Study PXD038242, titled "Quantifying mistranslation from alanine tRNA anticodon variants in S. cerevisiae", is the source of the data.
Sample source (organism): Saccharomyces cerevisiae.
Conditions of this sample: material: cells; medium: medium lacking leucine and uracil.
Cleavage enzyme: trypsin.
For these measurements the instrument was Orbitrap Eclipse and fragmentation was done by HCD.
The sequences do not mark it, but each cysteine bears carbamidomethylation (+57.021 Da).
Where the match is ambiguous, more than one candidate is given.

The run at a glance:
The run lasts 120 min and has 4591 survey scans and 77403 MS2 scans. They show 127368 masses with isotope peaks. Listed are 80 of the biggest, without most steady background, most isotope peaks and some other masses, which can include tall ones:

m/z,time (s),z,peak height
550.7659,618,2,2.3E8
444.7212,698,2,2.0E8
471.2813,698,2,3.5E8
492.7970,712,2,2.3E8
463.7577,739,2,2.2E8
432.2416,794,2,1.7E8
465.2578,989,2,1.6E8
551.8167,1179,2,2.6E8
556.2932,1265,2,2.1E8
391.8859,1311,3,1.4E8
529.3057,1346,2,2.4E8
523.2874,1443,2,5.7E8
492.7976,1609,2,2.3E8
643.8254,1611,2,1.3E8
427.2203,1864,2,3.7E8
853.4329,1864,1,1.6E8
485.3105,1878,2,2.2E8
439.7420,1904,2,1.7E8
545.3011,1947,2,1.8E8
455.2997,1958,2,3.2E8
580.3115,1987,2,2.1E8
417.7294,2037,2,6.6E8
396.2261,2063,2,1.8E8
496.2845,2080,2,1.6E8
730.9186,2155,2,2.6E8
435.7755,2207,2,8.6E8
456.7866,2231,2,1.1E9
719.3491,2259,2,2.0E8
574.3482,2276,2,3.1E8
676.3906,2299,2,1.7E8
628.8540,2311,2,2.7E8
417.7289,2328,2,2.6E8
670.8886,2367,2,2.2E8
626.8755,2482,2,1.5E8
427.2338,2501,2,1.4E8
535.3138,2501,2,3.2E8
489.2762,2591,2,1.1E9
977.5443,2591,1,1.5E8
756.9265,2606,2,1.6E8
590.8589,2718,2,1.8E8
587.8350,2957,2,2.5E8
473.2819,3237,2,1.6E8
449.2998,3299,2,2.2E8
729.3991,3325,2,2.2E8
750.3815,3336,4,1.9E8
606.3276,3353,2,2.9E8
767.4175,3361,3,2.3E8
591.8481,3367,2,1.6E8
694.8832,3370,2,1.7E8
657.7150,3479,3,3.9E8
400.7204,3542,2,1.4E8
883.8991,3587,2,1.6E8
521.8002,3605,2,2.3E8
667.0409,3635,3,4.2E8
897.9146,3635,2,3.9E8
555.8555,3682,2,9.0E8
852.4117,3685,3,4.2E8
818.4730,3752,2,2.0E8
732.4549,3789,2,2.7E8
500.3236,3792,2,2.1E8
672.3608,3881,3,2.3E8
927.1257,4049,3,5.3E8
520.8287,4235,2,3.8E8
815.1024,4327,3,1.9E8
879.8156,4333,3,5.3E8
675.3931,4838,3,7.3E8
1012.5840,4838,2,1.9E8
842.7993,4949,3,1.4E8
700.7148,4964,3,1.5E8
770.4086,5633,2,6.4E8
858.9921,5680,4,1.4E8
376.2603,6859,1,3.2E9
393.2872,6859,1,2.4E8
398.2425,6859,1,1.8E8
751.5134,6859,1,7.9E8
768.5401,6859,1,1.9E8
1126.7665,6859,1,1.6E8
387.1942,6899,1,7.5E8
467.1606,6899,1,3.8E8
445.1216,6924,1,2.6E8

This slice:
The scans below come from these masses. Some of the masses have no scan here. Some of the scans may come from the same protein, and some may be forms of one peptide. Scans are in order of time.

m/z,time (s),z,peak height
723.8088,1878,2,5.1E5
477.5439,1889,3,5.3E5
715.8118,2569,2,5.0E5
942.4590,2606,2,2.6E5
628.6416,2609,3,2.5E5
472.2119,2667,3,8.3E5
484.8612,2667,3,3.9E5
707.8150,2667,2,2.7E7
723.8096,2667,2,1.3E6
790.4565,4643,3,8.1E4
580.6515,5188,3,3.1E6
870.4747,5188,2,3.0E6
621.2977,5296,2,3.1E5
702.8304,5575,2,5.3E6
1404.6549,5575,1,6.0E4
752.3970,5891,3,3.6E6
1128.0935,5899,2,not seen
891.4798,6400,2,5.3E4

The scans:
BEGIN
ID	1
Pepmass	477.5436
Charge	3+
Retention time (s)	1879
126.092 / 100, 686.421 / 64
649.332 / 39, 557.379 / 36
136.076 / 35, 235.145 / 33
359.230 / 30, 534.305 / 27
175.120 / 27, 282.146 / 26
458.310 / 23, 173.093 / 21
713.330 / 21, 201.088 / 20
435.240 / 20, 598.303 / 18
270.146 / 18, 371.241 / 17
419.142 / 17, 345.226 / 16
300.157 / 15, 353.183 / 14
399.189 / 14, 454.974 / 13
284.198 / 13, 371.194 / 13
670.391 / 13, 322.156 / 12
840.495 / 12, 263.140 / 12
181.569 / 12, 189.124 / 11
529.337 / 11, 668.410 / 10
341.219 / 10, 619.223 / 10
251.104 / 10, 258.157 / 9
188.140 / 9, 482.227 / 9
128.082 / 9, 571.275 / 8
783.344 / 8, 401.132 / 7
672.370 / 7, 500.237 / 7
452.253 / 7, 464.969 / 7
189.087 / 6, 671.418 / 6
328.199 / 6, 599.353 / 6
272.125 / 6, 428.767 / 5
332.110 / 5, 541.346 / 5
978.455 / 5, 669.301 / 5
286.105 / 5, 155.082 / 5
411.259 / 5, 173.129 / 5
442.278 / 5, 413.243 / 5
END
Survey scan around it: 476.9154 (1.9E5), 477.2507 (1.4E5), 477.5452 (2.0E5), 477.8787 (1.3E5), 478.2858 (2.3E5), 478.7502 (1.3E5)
Assignment: AESTDDVDYIM[Oxidation]R
ID confidence: 99%
From: Carbamoyl phosphate synthase arginine-specific large chain (CPA2, P03965)
Peaks accounted for:
mz,ion
175.120,y1
322.156,y2
435.240,y3
598.303,y4
713.330,y5
201.088,b2
619.223,b6
258.157,y2-CH4SO
371.241,y3-CH4SO
534.305,y4-CH4SO
649.332,y5-CH4SO
978.455,y8-CH4SO
173.093,a2
136.076,imm. Y

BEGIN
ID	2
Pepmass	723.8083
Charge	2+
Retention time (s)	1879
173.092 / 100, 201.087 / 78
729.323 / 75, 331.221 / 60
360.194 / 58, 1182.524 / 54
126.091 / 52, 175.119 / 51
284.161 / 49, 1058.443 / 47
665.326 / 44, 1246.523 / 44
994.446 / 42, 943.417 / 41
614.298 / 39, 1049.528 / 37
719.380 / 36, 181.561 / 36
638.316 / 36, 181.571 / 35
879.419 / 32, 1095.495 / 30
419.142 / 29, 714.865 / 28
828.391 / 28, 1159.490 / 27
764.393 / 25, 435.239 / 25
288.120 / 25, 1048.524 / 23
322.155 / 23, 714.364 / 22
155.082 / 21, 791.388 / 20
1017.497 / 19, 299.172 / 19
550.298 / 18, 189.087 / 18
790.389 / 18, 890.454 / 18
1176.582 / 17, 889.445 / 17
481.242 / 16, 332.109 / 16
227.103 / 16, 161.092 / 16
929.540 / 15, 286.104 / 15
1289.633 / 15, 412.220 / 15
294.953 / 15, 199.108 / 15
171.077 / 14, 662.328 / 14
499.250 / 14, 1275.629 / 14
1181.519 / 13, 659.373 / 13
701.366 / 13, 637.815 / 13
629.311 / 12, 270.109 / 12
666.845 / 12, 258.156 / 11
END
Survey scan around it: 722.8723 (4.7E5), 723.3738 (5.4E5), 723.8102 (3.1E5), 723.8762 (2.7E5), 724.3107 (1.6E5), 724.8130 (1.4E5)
Against scan 1, the neutral mass is about 15.99 Da heavier. Shared peaks include scan 1's b2 and y1. Moved by the same mass: scan 1's y4 to 614.298, y5 to 729.323.
Assignment: AESTDDVDYIM[Dioxidation]R
ID confidence: 85%
From: Carbamoyl phosphate synthase arginine-specific large chain (CPA2, P03965)
Peaks accounted for:
mz,ion
175.119,y1
614.298,y4
729.323,y5
828.391,y6
943.417,y7
1058.443,y8
1159.490,y9
1246.523,y10
201.087,b2
288.120,b3
270.109,b3-H2O
173.092,a2
332.109,internal TDD
419.142,internal STDD

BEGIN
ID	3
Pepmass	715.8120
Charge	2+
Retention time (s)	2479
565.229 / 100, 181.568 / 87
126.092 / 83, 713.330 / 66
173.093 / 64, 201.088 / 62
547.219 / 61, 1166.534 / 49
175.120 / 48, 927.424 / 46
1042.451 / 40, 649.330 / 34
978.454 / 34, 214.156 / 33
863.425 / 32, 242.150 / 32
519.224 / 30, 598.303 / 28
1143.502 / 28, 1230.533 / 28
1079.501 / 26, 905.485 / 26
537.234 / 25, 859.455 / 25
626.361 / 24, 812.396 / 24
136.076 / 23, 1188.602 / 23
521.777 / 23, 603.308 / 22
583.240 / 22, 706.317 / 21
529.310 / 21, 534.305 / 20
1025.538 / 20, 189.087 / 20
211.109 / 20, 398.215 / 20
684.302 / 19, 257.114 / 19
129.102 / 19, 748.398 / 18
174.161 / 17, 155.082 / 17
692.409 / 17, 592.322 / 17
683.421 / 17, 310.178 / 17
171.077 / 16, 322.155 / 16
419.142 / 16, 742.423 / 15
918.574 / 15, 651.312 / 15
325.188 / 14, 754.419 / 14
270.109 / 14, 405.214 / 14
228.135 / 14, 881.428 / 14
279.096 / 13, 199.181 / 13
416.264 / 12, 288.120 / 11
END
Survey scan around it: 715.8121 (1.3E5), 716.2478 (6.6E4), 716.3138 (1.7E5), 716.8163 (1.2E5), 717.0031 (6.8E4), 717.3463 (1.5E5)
The same neutral mass as scan 1, at another charge, but 10 min later. The peaks in common include that scan's b2, y1, y2, y4 and y5.
Assignment: AESTDDVDYIM[Oxidation]R
ID confidence: 99%
From: Carbamoyl phosphate synthase arginine-specific large chain (CPA2, P03965)
Peaks accounted for:
mz,ion
175.120,y1
322.155,y2
598.303,y4
713.330,y5
812.396,y6
927.424,y7
1042.451,y8
1143.502,y9
1230.533,y10
201.088,b2
288.120,b3
534.305,y4-CH4SO
649.330,y5-CH4SO
748.398,y6-CH4SO
863.425,y7-CH4SO
978.454,y8-CH4SO
1079.501,y9-CH4SO
1166.534,y10-CH4SO
270.109,b3-H2O
173.093,a2
419.142,internal STDD
136.076,imm. Y

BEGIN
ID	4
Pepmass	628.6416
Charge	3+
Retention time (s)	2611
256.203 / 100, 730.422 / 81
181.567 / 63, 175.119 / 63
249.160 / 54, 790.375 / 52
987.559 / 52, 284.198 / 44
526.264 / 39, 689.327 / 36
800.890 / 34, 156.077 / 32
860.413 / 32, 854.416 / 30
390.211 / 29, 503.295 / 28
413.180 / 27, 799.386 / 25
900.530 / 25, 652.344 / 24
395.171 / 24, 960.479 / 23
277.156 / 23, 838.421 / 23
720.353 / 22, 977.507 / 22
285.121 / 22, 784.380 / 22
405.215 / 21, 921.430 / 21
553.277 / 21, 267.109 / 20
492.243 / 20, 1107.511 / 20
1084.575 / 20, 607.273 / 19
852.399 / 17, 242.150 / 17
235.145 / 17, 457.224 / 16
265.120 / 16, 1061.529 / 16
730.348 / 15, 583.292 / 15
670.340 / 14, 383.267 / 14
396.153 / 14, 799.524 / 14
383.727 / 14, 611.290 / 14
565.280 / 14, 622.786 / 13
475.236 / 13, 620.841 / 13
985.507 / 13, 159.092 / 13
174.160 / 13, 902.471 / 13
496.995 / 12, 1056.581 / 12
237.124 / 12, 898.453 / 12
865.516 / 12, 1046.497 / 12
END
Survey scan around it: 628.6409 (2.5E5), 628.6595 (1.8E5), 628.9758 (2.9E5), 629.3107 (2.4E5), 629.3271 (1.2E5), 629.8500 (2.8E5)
Assignment: IYTTNETTK[Acetyl]TYLQEH
ID confidence: 99%
From: Carbamoyl phosphate synthase arginine-specific large chain (CPA2, P03965)
Peaks accounted for:
mz,ion
156.077,y1
285.121,y2
413.180,y3
526.264,y4
689.327,y5
790.375,y6
960.479,y7
1061.529,y8
277.156,b2
267.109,y2-H2O
395.171,y3-H2O
396.153,y3-NH3
249.160,a2
405.215,internal YLQ

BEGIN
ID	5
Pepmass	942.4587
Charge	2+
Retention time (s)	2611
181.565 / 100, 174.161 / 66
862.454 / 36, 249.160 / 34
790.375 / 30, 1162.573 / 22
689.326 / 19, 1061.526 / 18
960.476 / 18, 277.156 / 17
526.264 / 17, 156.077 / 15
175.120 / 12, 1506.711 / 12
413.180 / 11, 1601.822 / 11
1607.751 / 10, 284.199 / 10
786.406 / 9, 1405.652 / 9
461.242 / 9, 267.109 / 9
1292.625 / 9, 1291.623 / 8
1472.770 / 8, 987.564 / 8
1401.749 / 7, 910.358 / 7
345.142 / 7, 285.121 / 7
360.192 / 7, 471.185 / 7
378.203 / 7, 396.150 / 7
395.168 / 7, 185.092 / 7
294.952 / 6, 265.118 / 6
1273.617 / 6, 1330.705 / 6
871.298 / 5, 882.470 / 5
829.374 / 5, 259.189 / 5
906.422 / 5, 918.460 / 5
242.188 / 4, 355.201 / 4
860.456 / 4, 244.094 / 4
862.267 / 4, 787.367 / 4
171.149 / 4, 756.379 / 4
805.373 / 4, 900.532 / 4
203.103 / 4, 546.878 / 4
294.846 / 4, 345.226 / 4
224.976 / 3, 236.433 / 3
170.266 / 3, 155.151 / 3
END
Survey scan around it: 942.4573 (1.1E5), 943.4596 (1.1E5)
The same neutral mass as scan 4, at another charge and at about the same time. Recurring here: scan 4's y1, y2, y3, y4, y5, y6, y7 and y8.
Assignment: IYTTNETTK[Acetyl]TYLQEH
ID confidence: 99%
From: Carbamoyl phosphate synthase arginine-specific large chain (CPA2, P03965)
Peaks accounted for:
mz,ion
156.077,y1
285.121,y2
413.180,y3
526.264,y4
689.326,y5
790.375,y6
960.476,y7
1061.526,y8
1162.573,y9
1291.623,y10
1405.652,y11
1506.711,y12
1607.751,y13
277.156,b2
378.203,b3
267.109,y2-H2O
395.168,y3-H2O
396.150,y3-NH3
1273.617,y10-H2O
360.192,b3-H2O
461.242,b4-H2O
805.373,b7-H2O
906.422,b8-H2O
249.160,a2
185.092,internal TT-H2O
203.103,internal TT
244.094,internal NE
265.118,internal YT
345.142,internal TNE
1292.625,y10 M+1

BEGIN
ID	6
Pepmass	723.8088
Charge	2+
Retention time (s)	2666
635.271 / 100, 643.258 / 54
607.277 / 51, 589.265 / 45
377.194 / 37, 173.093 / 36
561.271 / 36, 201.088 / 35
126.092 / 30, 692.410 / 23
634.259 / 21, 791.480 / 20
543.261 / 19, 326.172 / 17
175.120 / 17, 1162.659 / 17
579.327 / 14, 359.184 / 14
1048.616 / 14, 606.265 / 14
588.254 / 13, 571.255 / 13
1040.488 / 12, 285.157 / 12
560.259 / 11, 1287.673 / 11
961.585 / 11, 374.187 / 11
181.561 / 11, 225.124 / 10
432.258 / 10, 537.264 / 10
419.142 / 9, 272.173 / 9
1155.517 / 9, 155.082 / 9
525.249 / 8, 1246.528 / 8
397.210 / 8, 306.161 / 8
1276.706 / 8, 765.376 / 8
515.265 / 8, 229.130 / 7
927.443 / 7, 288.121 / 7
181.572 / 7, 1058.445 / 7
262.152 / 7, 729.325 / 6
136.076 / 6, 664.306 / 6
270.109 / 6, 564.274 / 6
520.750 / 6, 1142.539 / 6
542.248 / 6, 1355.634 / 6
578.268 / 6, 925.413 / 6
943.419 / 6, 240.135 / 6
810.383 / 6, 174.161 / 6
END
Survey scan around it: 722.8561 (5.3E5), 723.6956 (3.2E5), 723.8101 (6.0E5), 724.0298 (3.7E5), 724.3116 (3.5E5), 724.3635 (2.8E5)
Assignment: AESTDDVDYIM[Dioxidation]R
ID confidence: 50%
From: Carbamoyl phosphate synthase arginine-specific large chain (CPA2, P03965), if the peptide is right
Peaks accounted for:
mz,ion
175.120,y1
729.325,y5
943.419,y7
1058.445,y8
1246.528,y10
201.088,b2
288.121,b3
810.383,y6-H2O
925.413,y7-H2O
270.109,b3-H2O
173.093,a2
136.076,imm. Y

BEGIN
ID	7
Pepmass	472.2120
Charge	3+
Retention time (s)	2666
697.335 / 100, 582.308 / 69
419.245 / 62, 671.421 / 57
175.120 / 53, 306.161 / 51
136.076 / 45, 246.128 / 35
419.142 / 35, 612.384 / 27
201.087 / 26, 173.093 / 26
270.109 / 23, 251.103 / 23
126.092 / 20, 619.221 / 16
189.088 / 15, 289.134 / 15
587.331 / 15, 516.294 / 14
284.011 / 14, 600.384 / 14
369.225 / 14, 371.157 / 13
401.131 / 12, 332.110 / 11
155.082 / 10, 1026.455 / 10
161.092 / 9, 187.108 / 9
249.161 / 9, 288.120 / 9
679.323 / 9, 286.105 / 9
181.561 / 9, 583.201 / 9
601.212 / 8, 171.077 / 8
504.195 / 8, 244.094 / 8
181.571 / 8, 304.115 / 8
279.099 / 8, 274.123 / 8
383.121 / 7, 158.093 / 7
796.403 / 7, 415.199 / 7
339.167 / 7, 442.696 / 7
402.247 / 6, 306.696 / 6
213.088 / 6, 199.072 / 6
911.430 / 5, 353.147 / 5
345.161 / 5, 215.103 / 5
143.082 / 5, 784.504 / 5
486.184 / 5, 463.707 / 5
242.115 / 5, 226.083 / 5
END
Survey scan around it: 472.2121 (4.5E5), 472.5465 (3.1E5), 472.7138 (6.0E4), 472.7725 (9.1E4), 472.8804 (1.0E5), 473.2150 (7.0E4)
Against scan 1, the neutral mass is about 15.99 Da lighter. Shared peaks include scan 1's b2, b6 and y1. Moved by the same mass: that scan's y2 to 306.161, y3 to 419.245, y4 to 582.308, y5 to 697.335.
Assignment: AESTDDVDYIMR
ID confidence: 99%
From: Carbamoyl phosphate synthase arginine-specific large chain (CPA2, P03965)
Peaks accounted for:
mz,ion
175.120,y1
306.161,y2
419.245,y3
582.308,y4
697.335,y5
796.403,y6
911.430,y7
1026.455,y8
201.087,b2
288.120,b3
504.195,b5
619.221,b6
158.093,y1-NH3
289.134,y2-NH3
679.323,y5-H2O
270.109,b3-H2O
371.157,b4-H2O
486.184,b5-H2O
601.212,b6-H2O
173.093,a2
161.092,internal ST-CO
171.077,internal ST-H2O
187.108,internal DV-CO
189.088,internal ST
215.103,internal DV
251.103,internal DY-CO
279.099,internal DY
286.105,internal STD-H2O
304.115,internal STD
332.110,internal TDD
419.142,internal STDD
136.076,imm. Y

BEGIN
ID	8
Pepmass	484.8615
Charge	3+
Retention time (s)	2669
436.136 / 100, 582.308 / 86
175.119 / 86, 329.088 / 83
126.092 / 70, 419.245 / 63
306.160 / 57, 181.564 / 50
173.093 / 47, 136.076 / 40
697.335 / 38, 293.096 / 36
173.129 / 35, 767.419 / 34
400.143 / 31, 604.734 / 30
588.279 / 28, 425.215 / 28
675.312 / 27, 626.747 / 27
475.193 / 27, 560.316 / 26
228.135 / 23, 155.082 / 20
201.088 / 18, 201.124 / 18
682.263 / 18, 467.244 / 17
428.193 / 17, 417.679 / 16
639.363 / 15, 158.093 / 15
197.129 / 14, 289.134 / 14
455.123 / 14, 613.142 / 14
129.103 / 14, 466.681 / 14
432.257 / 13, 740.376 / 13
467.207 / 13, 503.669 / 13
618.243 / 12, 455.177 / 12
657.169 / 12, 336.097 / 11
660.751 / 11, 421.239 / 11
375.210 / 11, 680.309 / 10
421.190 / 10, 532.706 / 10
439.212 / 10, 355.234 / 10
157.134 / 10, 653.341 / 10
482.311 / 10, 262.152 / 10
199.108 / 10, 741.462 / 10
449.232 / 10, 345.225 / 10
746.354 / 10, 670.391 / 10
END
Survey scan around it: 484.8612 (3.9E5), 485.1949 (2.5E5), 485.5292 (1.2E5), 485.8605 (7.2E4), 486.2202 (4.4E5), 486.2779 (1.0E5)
Relative to scan 7, the neutral mass is about 37.95 Da heavier. Recurring here: that scan's b2, y1, y2, y3, y4 and y5. Shifted by that mass: scan 7's b6 to 657.169.
Assignment: AESTDDVDYIMR, carrying a calcium ion in place of two protons (+37.947 Da) at an undetermined site
ID confidence: 90%
From: Carbamoyl phosphate synthase arginine-specific large chain (CPA2, P03965)
Peaks accounted for:
mz,ion
175.119,y1
306.160,y2
419.245,y3
582.308,y4
697.335,y5
475.193,y7^2+
532.706,y8^2+
626.747,y10^2+
201.088,b2
657.169,b6
158.093,y1-NH3
289.134,y2-NH3
680.309,y5-NH3
466.681,y7-NH3^2+
682.263,y11-H2O^2+
173.093,a2
136.076,imm. Y

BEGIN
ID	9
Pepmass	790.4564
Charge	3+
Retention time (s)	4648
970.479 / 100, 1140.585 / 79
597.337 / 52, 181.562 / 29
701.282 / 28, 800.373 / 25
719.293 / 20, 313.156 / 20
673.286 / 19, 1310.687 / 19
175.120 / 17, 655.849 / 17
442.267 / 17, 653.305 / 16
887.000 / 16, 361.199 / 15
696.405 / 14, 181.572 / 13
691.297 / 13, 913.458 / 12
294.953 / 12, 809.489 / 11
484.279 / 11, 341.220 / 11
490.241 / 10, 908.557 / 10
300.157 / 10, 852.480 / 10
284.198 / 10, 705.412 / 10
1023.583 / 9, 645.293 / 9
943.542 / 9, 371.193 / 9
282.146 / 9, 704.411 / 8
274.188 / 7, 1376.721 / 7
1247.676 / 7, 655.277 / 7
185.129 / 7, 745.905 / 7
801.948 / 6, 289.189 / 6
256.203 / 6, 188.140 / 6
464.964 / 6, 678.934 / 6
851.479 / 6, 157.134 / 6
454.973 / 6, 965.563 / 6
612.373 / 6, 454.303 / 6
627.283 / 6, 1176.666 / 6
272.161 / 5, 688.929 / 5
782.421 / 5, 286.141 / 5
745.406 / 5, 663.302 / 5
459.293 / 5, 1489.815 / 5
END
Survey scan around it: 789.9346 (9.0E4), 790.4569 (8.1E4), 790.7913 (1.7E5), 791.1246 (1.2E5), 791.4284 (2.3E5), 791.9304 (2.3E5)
Assignment: IAEK[Acetyl]IK[Acetyl]ILESHDVIVPPEVR
ID confidence: 90%
From: Carbamoyl phosphate synthase arginine-specific large chain (CPA2, P03965)
Peaks accounted for:
mz,ion
175.120,y1
274.188,y2
597.337,y5
696.405,y6
809.489,y7
908.557,y8
1023.583,y9
1247.676,y11
1376.721,y12
1489.815,y13
745.406,y13^2+
801.948,y14^2+
943.542,y16^2+
185.129,b2
484.279,b4
157.134,a2
371.193,internal AEK[Acetyl]
454.303,internal K[Acetyl]IK[Acetyl]
745.905,y13^2+ M+1

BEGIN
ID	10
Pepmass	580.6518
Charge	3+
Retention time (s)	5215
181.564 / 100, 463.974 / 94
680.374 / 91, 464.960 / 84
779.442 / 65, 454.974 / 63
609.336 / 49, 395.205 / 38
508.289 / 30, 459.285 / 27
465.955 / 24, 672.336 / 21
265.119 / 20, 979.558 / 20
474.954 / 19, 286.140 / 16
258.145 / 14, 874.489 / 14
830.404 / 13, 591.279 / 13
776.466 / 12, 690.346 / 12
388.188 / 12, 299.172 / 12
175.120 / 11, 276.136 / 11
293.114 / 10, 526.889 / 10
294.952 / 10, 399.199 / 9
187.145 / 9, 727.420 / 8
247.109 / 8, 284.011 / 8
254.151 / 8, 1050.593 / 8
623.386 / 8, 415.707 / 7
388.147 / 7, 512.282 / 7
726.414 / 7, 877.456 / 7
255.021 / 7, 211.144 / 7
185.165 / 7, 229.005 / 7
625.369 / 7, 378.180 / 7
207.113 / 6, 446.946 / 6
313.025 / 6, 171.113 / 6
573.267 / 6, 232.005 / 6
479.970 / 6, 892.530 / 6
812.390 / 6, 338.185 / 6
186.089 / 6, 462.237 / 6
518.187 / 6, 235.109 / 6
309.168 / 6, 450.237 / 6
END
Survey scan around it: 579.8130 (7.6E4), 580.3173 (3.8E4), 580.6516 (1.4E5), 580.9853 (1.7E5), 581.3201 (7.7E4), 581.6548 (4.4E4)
Assignment: EYLGQVASIVATIGYR
ID confidence: 99%
From: Carbamoyl phosphate synthase arginine-specific large chain (CPA2, P03965)
Peaks accounted for:
mz,ion
175.120,y1
338.185,y2
395.205,y3
508.289,y4
609.336,y5
680.374,y6
779.442,y7
892.530,y8
979.558,y9
1050.593,y10
293.114,b2
591.279,b5
690.346,b6
378.180,y3-NH3
388.188,b3-H2O
573.267,b5-H2O
672.336,b6-H2O
830.404,b8-H2O
265.119,a2
258.145,internal VAS
299.172,internal LGQ
462.237,internal YLGQ

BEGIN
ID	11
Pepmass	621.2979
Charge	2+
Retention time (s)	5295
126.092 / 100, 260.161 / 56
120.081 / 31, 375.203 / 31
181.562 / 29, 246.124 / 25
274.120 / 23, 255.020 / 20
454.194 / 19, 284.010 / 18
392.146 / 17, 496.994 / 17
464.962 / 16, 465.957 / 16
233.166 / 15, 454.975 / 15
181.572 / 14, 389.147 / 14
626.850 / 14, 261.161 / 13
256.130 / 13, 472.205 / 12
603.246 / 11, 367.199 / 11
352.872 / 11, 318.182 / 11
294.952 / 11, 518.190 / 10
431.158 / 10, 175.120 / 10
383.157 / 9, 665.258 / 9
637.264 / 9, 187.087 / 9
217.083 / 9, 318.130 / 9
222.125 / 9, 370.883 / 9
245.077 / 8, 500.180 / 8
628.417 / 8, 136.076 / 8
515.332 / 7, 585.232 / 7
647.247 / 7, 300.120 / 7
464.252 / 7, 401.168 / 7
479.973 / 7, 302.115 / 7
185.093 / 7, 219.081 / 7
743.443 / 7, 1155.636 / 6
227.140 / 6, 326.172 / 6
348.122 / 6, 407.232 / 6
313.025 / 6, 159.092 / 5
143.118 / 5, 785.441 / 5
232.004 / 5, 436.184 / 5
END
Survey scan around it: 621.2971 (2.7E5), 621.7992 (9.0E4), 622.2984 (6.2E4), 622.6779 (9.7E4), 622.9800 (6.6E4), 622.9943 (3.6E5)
Assignment: SWDEFIGFK[Acetyl]A
ID confidence: 99%
From: Carbamoyl phosphate synthase arginine-specific large chain (CPA2, P03965)
Peaks accounted for:
mz,ion
260.161,y2
407.232,y3
464.252,y4
274.120,b2
389.147,b3
518.190,b4
665.258,b5
500.180,b4-H2O
647.247,b5-H2O
246.124,a2
637.264,a5
318.182,internal FIG
375.203,internal GFK[Acetyl]
392.146,internal DEF
431.158,internal WDE
120.081,imm. F
126.092,imm. K(ac)-NH3
143.118,imm. K(ac)
159.092,imm. W

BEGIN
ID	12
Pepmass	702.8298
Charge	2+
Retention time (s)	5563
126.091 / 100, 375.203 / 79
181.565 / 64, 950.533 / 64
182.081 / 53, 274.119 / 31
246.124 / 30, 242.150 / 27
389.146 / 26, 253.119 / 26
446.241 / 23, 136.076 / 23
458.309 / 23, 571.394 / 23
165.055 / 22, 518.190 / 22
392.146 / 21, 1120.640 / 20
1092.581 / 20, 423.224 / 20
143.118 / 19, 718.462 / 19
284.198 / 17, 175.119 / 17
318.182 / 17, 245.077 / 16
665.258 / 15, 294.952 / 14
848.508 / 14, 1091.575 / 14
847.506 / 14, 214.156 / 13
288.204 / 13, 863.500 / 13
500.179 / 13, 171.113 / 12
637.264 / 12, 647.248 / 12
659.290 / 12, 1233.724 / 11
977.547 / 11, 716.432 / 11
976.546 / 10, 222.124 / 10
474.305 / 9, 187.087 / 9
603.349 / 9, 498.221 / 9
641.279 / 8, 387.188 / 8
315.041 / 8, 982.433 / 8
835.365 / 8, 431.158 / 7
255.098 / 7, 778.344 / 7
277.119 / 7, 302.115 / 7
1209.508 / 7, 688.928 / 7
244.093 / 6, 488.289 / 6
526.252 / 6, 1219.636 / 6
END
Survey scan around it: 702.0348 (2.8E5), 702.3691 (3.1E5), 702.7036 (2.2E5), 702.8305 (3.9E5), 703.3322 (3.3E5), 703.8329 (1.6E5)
Relative to scan 11, the neutral mass is about 163.06 Da heavier. The peaks in common include that scan's b2, b3, b4 and b5. Shifted by that mass: scan 11's y2 to 423.224 (y3 here).
Assignment: SWDEFIGFK[Acetyl]AY
ID confidence: 99%
From: Carbamoyl phosphate synthase arginine-specific large chain (CPA2, P03965)
Peaks accounted for:
mz,ion
182.081,y1
253.119,y2
423.224,y3
274.119,b2
389.146,b3
518.190,b4
665.258,b5
778.344,b6
835.365,b7
982.433,b8
500.179,b4-H2O
647.248,b5-H2O
246.124,a2
637.264,a5
318.182,internal FIG
375.203,internal GFK[Acetyl]
392.146,internal DEF
431.158,internal WDE
446.241,internal GFK[Acetyl]A
488.289,internal IGFK[Acetyl]
126.091,imm. K(ac)-NH3
136.076,imm. Y
143.118,imm. K(ac)

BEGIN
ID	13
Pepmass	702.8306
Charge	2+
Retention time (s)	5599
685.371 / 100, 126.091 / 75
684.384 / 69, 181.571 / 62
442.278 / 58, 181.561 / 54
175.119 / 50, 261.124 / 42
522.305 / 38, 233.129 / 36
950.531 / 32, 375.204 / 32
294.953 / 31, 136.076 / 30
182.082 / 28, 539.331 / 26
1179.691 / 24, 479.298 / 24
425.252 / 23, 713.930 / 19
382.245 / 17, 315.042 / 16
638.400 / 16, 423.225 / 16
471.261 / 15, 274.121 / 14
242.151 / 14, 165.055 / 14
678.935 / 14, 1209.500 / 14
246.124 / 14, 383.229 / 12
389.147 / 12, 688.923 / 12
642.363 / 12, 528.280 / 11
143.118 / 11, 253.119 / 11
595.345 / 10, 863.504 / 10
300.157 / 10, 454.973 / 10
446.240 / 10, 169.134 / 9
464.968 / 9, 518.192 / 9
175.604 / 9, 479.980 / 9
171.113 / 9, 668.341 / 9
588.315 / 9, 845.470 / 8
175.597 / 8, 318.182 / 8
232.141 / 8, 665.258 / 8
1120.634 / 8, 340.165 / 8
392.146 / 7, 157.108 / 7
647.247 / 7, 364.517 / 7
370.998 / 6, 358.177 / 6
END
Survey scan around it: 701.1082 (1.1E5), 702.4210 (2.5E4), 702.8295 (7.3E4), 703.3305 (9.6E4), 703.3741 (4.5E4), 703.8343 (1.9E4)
The same precursor as scan 12. Shared peaks include that scan's b2, b3, b4, b5, y1, y2 and y3.
Assignment: SWDEFIGFK[Acetyl]AY
ID confidence: 90%
From: Carbamoyl phosphate synthase arginine-specific large chain (CPA2, P03965)
Peaks accounted for:
mz,ion
182.082,y1
253.119,y2
423.225,y3
274.121,b2
389.147,b3
518.192,b4
665.258,b5
647.247,b5-H2O
246.124,a2
126.091,imm. K(ac)-NH3
136.076,imm. Y
143.118,imm. K(ac)

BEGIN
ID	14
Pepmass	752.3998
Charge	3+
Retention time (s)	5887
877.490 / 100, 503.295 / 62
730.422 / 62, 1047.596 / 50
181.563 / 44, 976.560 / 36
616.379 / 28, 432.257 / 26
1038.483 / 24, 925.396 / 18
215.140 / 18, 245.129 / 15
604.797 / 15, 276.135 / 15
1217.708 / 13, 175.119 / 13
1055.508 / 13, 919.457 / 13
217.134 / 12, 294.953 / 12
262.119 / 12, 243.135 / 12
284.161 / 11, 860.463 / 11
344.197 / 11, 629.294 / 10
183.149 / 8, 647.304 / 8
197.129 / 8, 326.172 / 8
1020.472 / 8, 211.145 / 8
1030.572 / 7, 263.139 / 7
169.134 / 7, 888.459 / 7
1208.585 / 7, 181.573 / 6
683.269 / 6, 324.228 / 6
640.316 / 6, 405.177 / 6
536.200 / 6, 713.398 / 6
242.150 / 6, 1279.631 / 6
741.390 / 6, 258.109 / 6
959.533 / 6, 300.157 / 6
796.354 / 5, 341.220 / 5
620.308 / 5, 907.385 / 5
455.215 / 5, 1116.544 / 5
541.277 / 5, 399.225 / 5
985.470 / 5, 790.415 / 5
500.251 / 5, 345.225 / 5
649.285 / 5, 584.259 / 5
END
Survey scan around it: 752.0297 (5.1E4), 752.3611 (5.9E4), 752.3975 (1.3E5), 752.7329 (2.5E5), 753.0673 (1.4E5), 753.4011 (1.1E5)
Assignment: ELFQEYDIK[Acetyl]AVFNLASK[Acetyl]R
ID confidence: 90%
From: Carbamoyl phosphate synthase arginine-specific large chain (CPA2, P03965)
Peaks accounted for:
mz,ion
175.119,y1
345.225,y2
432.257,y3
503.295,y4
616.379,y5
730.422,y6
877.490,y7
976.560,y8
1047.596,y9
1217.708,y10
243.135,b2
647.304,b5
925.396,b7
1038.483,b8
1208.585,b9
604.797,b9^2+
1279.631,b10
640.316,b10^2+
713.398,y6-NH3
860.463,y7-NH3
959.533,y8-NH3
1030.572,y9-NH3
500.251,b4-H2O
629.294,b5-H2O
907.385,b7-H2O
1020.472,b8-H2O
215.140,a2
242.150,internal K[Acetyl]A
258.109,internal QE
262.119,internal FN
276.135,internal FQ
341.220,internal K[Acetyl]AV
399.225,internal DIK[Acetyl]
405.177,internal FQE
536.200,internal QEYD

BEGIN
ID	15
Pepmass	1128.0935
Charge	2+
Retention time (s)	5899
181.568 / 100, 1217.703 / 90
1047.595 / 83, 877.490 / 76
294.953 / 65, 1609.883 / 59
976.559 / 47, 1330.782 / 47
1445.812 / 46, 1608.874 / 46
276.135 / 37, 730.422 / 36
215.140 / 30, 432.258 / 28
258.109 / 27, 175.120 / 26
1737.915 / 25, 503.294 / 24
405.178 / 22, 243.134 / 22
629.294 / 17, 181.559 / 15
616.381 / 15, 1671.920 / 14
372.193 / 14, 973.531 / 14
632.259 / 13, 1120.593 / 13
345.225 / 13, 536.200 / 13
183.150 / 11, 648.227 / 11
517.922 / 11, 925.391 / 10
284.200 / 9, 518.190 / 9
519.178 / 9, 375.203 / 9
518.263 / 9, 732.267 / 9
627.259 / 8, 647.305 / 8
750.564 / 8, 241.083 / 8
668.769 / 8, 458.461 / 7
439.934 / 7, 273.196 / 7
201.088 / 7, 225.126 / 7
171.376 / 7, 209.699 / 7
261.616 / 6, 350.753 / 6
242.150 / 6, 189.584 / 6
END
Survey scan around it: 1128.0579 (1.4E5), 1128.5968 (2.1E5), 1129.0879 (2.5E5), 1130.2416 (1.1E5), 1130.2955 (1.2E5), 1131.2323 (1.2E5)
The same neutral mass as scan 14, in a different charge state and at about the same time. Shared peaks include that scan's y3, y4, y5, y6, y7, y8, y9 and y10.
Assignment: ELFQEYDIK[Acetyl]AVFNLASK[Acetyl]R
ID confidence: 90%
From: Carbamoyl phosphate synthase arginine-specific large chain (CPA2, P03965)
Peaks accounted for:
mz,ion
175.120,y1
345.225,y2
432.258,y3
503.294,y4
616.381,y5
730.422,y6
877.490,y7
976.559,y8
1047.595,y9
1217.703,y10
1330.782,y11
1445.812,y12
1608.874,y13
1737.915,y14
243.134,b2
518.263,b4
647.305,b5
925.391,b7
225.126,b2-H2O
372.193,b3-H2O
629.294,b5-H2O
215.140,a2
242.150,internal K[Acetyl]A
258.109,internal QE
276.135,internal FQ
284.200,internal IK[Acetyl]
375.203,internal FNL
405.178,internal FQE
536.200,internal QEYD
1609.883,y13 M+1

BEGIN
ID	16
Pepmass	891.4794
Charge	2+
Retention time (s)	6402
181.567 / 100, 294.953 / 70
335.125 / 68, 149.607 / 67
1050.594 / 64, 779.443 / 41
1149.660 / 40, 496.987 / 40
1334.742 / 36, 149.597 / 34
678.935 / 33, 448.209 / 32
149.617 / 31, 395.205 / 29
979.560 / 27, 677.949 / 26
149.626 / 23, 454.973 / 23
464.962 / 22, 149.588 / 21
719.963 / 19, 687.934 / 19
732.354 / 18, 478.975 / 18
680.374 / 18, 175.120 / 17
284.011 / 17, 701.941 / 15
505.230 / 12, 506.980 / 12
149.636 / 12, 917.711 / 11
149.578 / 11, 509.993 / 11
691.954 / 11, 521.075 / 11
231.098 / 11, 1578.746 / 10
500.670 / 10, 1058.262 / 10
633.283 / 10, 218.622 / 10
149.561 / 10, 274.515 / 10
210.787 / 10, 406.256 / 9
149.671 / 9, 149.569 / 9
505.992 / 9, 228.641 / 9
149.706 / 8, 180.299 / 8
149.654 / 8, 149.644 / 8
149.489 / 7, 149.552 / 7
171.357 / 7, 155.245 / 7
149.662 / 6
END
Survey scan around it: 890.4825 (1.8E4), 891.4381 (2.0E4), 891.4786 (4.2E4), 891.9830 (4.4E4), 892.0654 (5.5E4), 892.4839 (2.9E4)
Compared with scan 10, the neutral mass is about 42.01 Da heavier. Recurring here: scan 10's y1, y3, y6, y7, y9 and y10. Shifted by that mass: scan 10's b2 to 335.125, b5 to 633.283, b6 to 732.354.
Assignment: [Acetyl]-EYLGQVASIVATIGYR
ID confidence: 90%
From: Carbamoyl phosphate synthase arginine-specific large chain (CPA2, P03965)
Peaks accounted for:
mz,ion
175.120,y1
395.205,y3
680.374,y6
779.443,y7
979.560,y9
1050.594,y10
1149.660,y11
1334.742,y13
335.125,b2
448.209,b3
505.230,b4
633.283,b5
732.354,b6

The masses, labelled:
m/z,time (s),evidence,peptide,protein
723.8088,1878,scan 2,AESTDDVDYIM[Dioxidation]R,CPA2
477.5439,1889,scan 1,AESTDDVDYIM[Oxidation]R,CPA2
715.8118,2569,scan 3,AESTDDVDYIM[Oxidation]R,CPA2
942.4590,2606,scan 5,IYTTNETTK[Acetyl]TYLQEH,CPA2
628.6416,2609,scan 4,IYTTNETTK[Acetyl]TYLQEH,CPA2
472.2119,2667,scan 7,AESTDDVDYIMR,CPA2
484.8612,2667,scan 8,"AESTDDVDYIMR, carrying a calcium ion in place of two protons (+37.947 Da) at an undetermined site",CPA2
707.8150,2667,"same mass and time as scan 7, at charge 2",AESTDDVDYIMR,CPA2
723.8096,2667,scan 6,AESTDDVDYIM[Dioxidation]R (only a guess),"CPA2, if the peptide is right"
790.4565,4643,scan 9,IAEK[Acetyl]IK[Acetyl]ILESHDVIVPPEVR,CPA2
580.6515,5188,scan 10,EYLGQVASIVATIGYR,CPA2
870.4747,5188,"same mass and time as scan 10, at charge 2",EYLGQVASIVATIGYR,CPA2
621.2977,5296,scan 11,SWDEFIGFK[Acetyl]A,CPA2
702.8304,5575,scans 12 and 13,SWDEFIGFK[Acetyl]AY,CPA2
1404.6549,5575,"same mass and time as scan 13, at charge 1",SWDEFIGFK[Acetyl]AY,CPA2
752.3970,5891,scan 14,ELFQEYDIK[Acetyl]AVFNLASK[Acetyl]R,CPA2
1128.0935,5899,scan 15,ELFQEYDIK[Acetyl]AVFNLASK[Acetyl]R,CPA2
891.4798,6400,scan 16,[Acetyl]-EYLGQVASIVATIGYR,CPA2

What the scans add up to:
- Scans 1, 2, 3, 4, 5, 7, 8, 9, 10, 11, 12, 13, 14, 15 and 16: 7 peptides of Carbamoyl phosphate synthase arginine-specific large chain (CPA2, P03965). These scans cover residues 978-1008, 1031-1060 and 1088-1118 of its 1118 residues. Scan 6 may belong here too.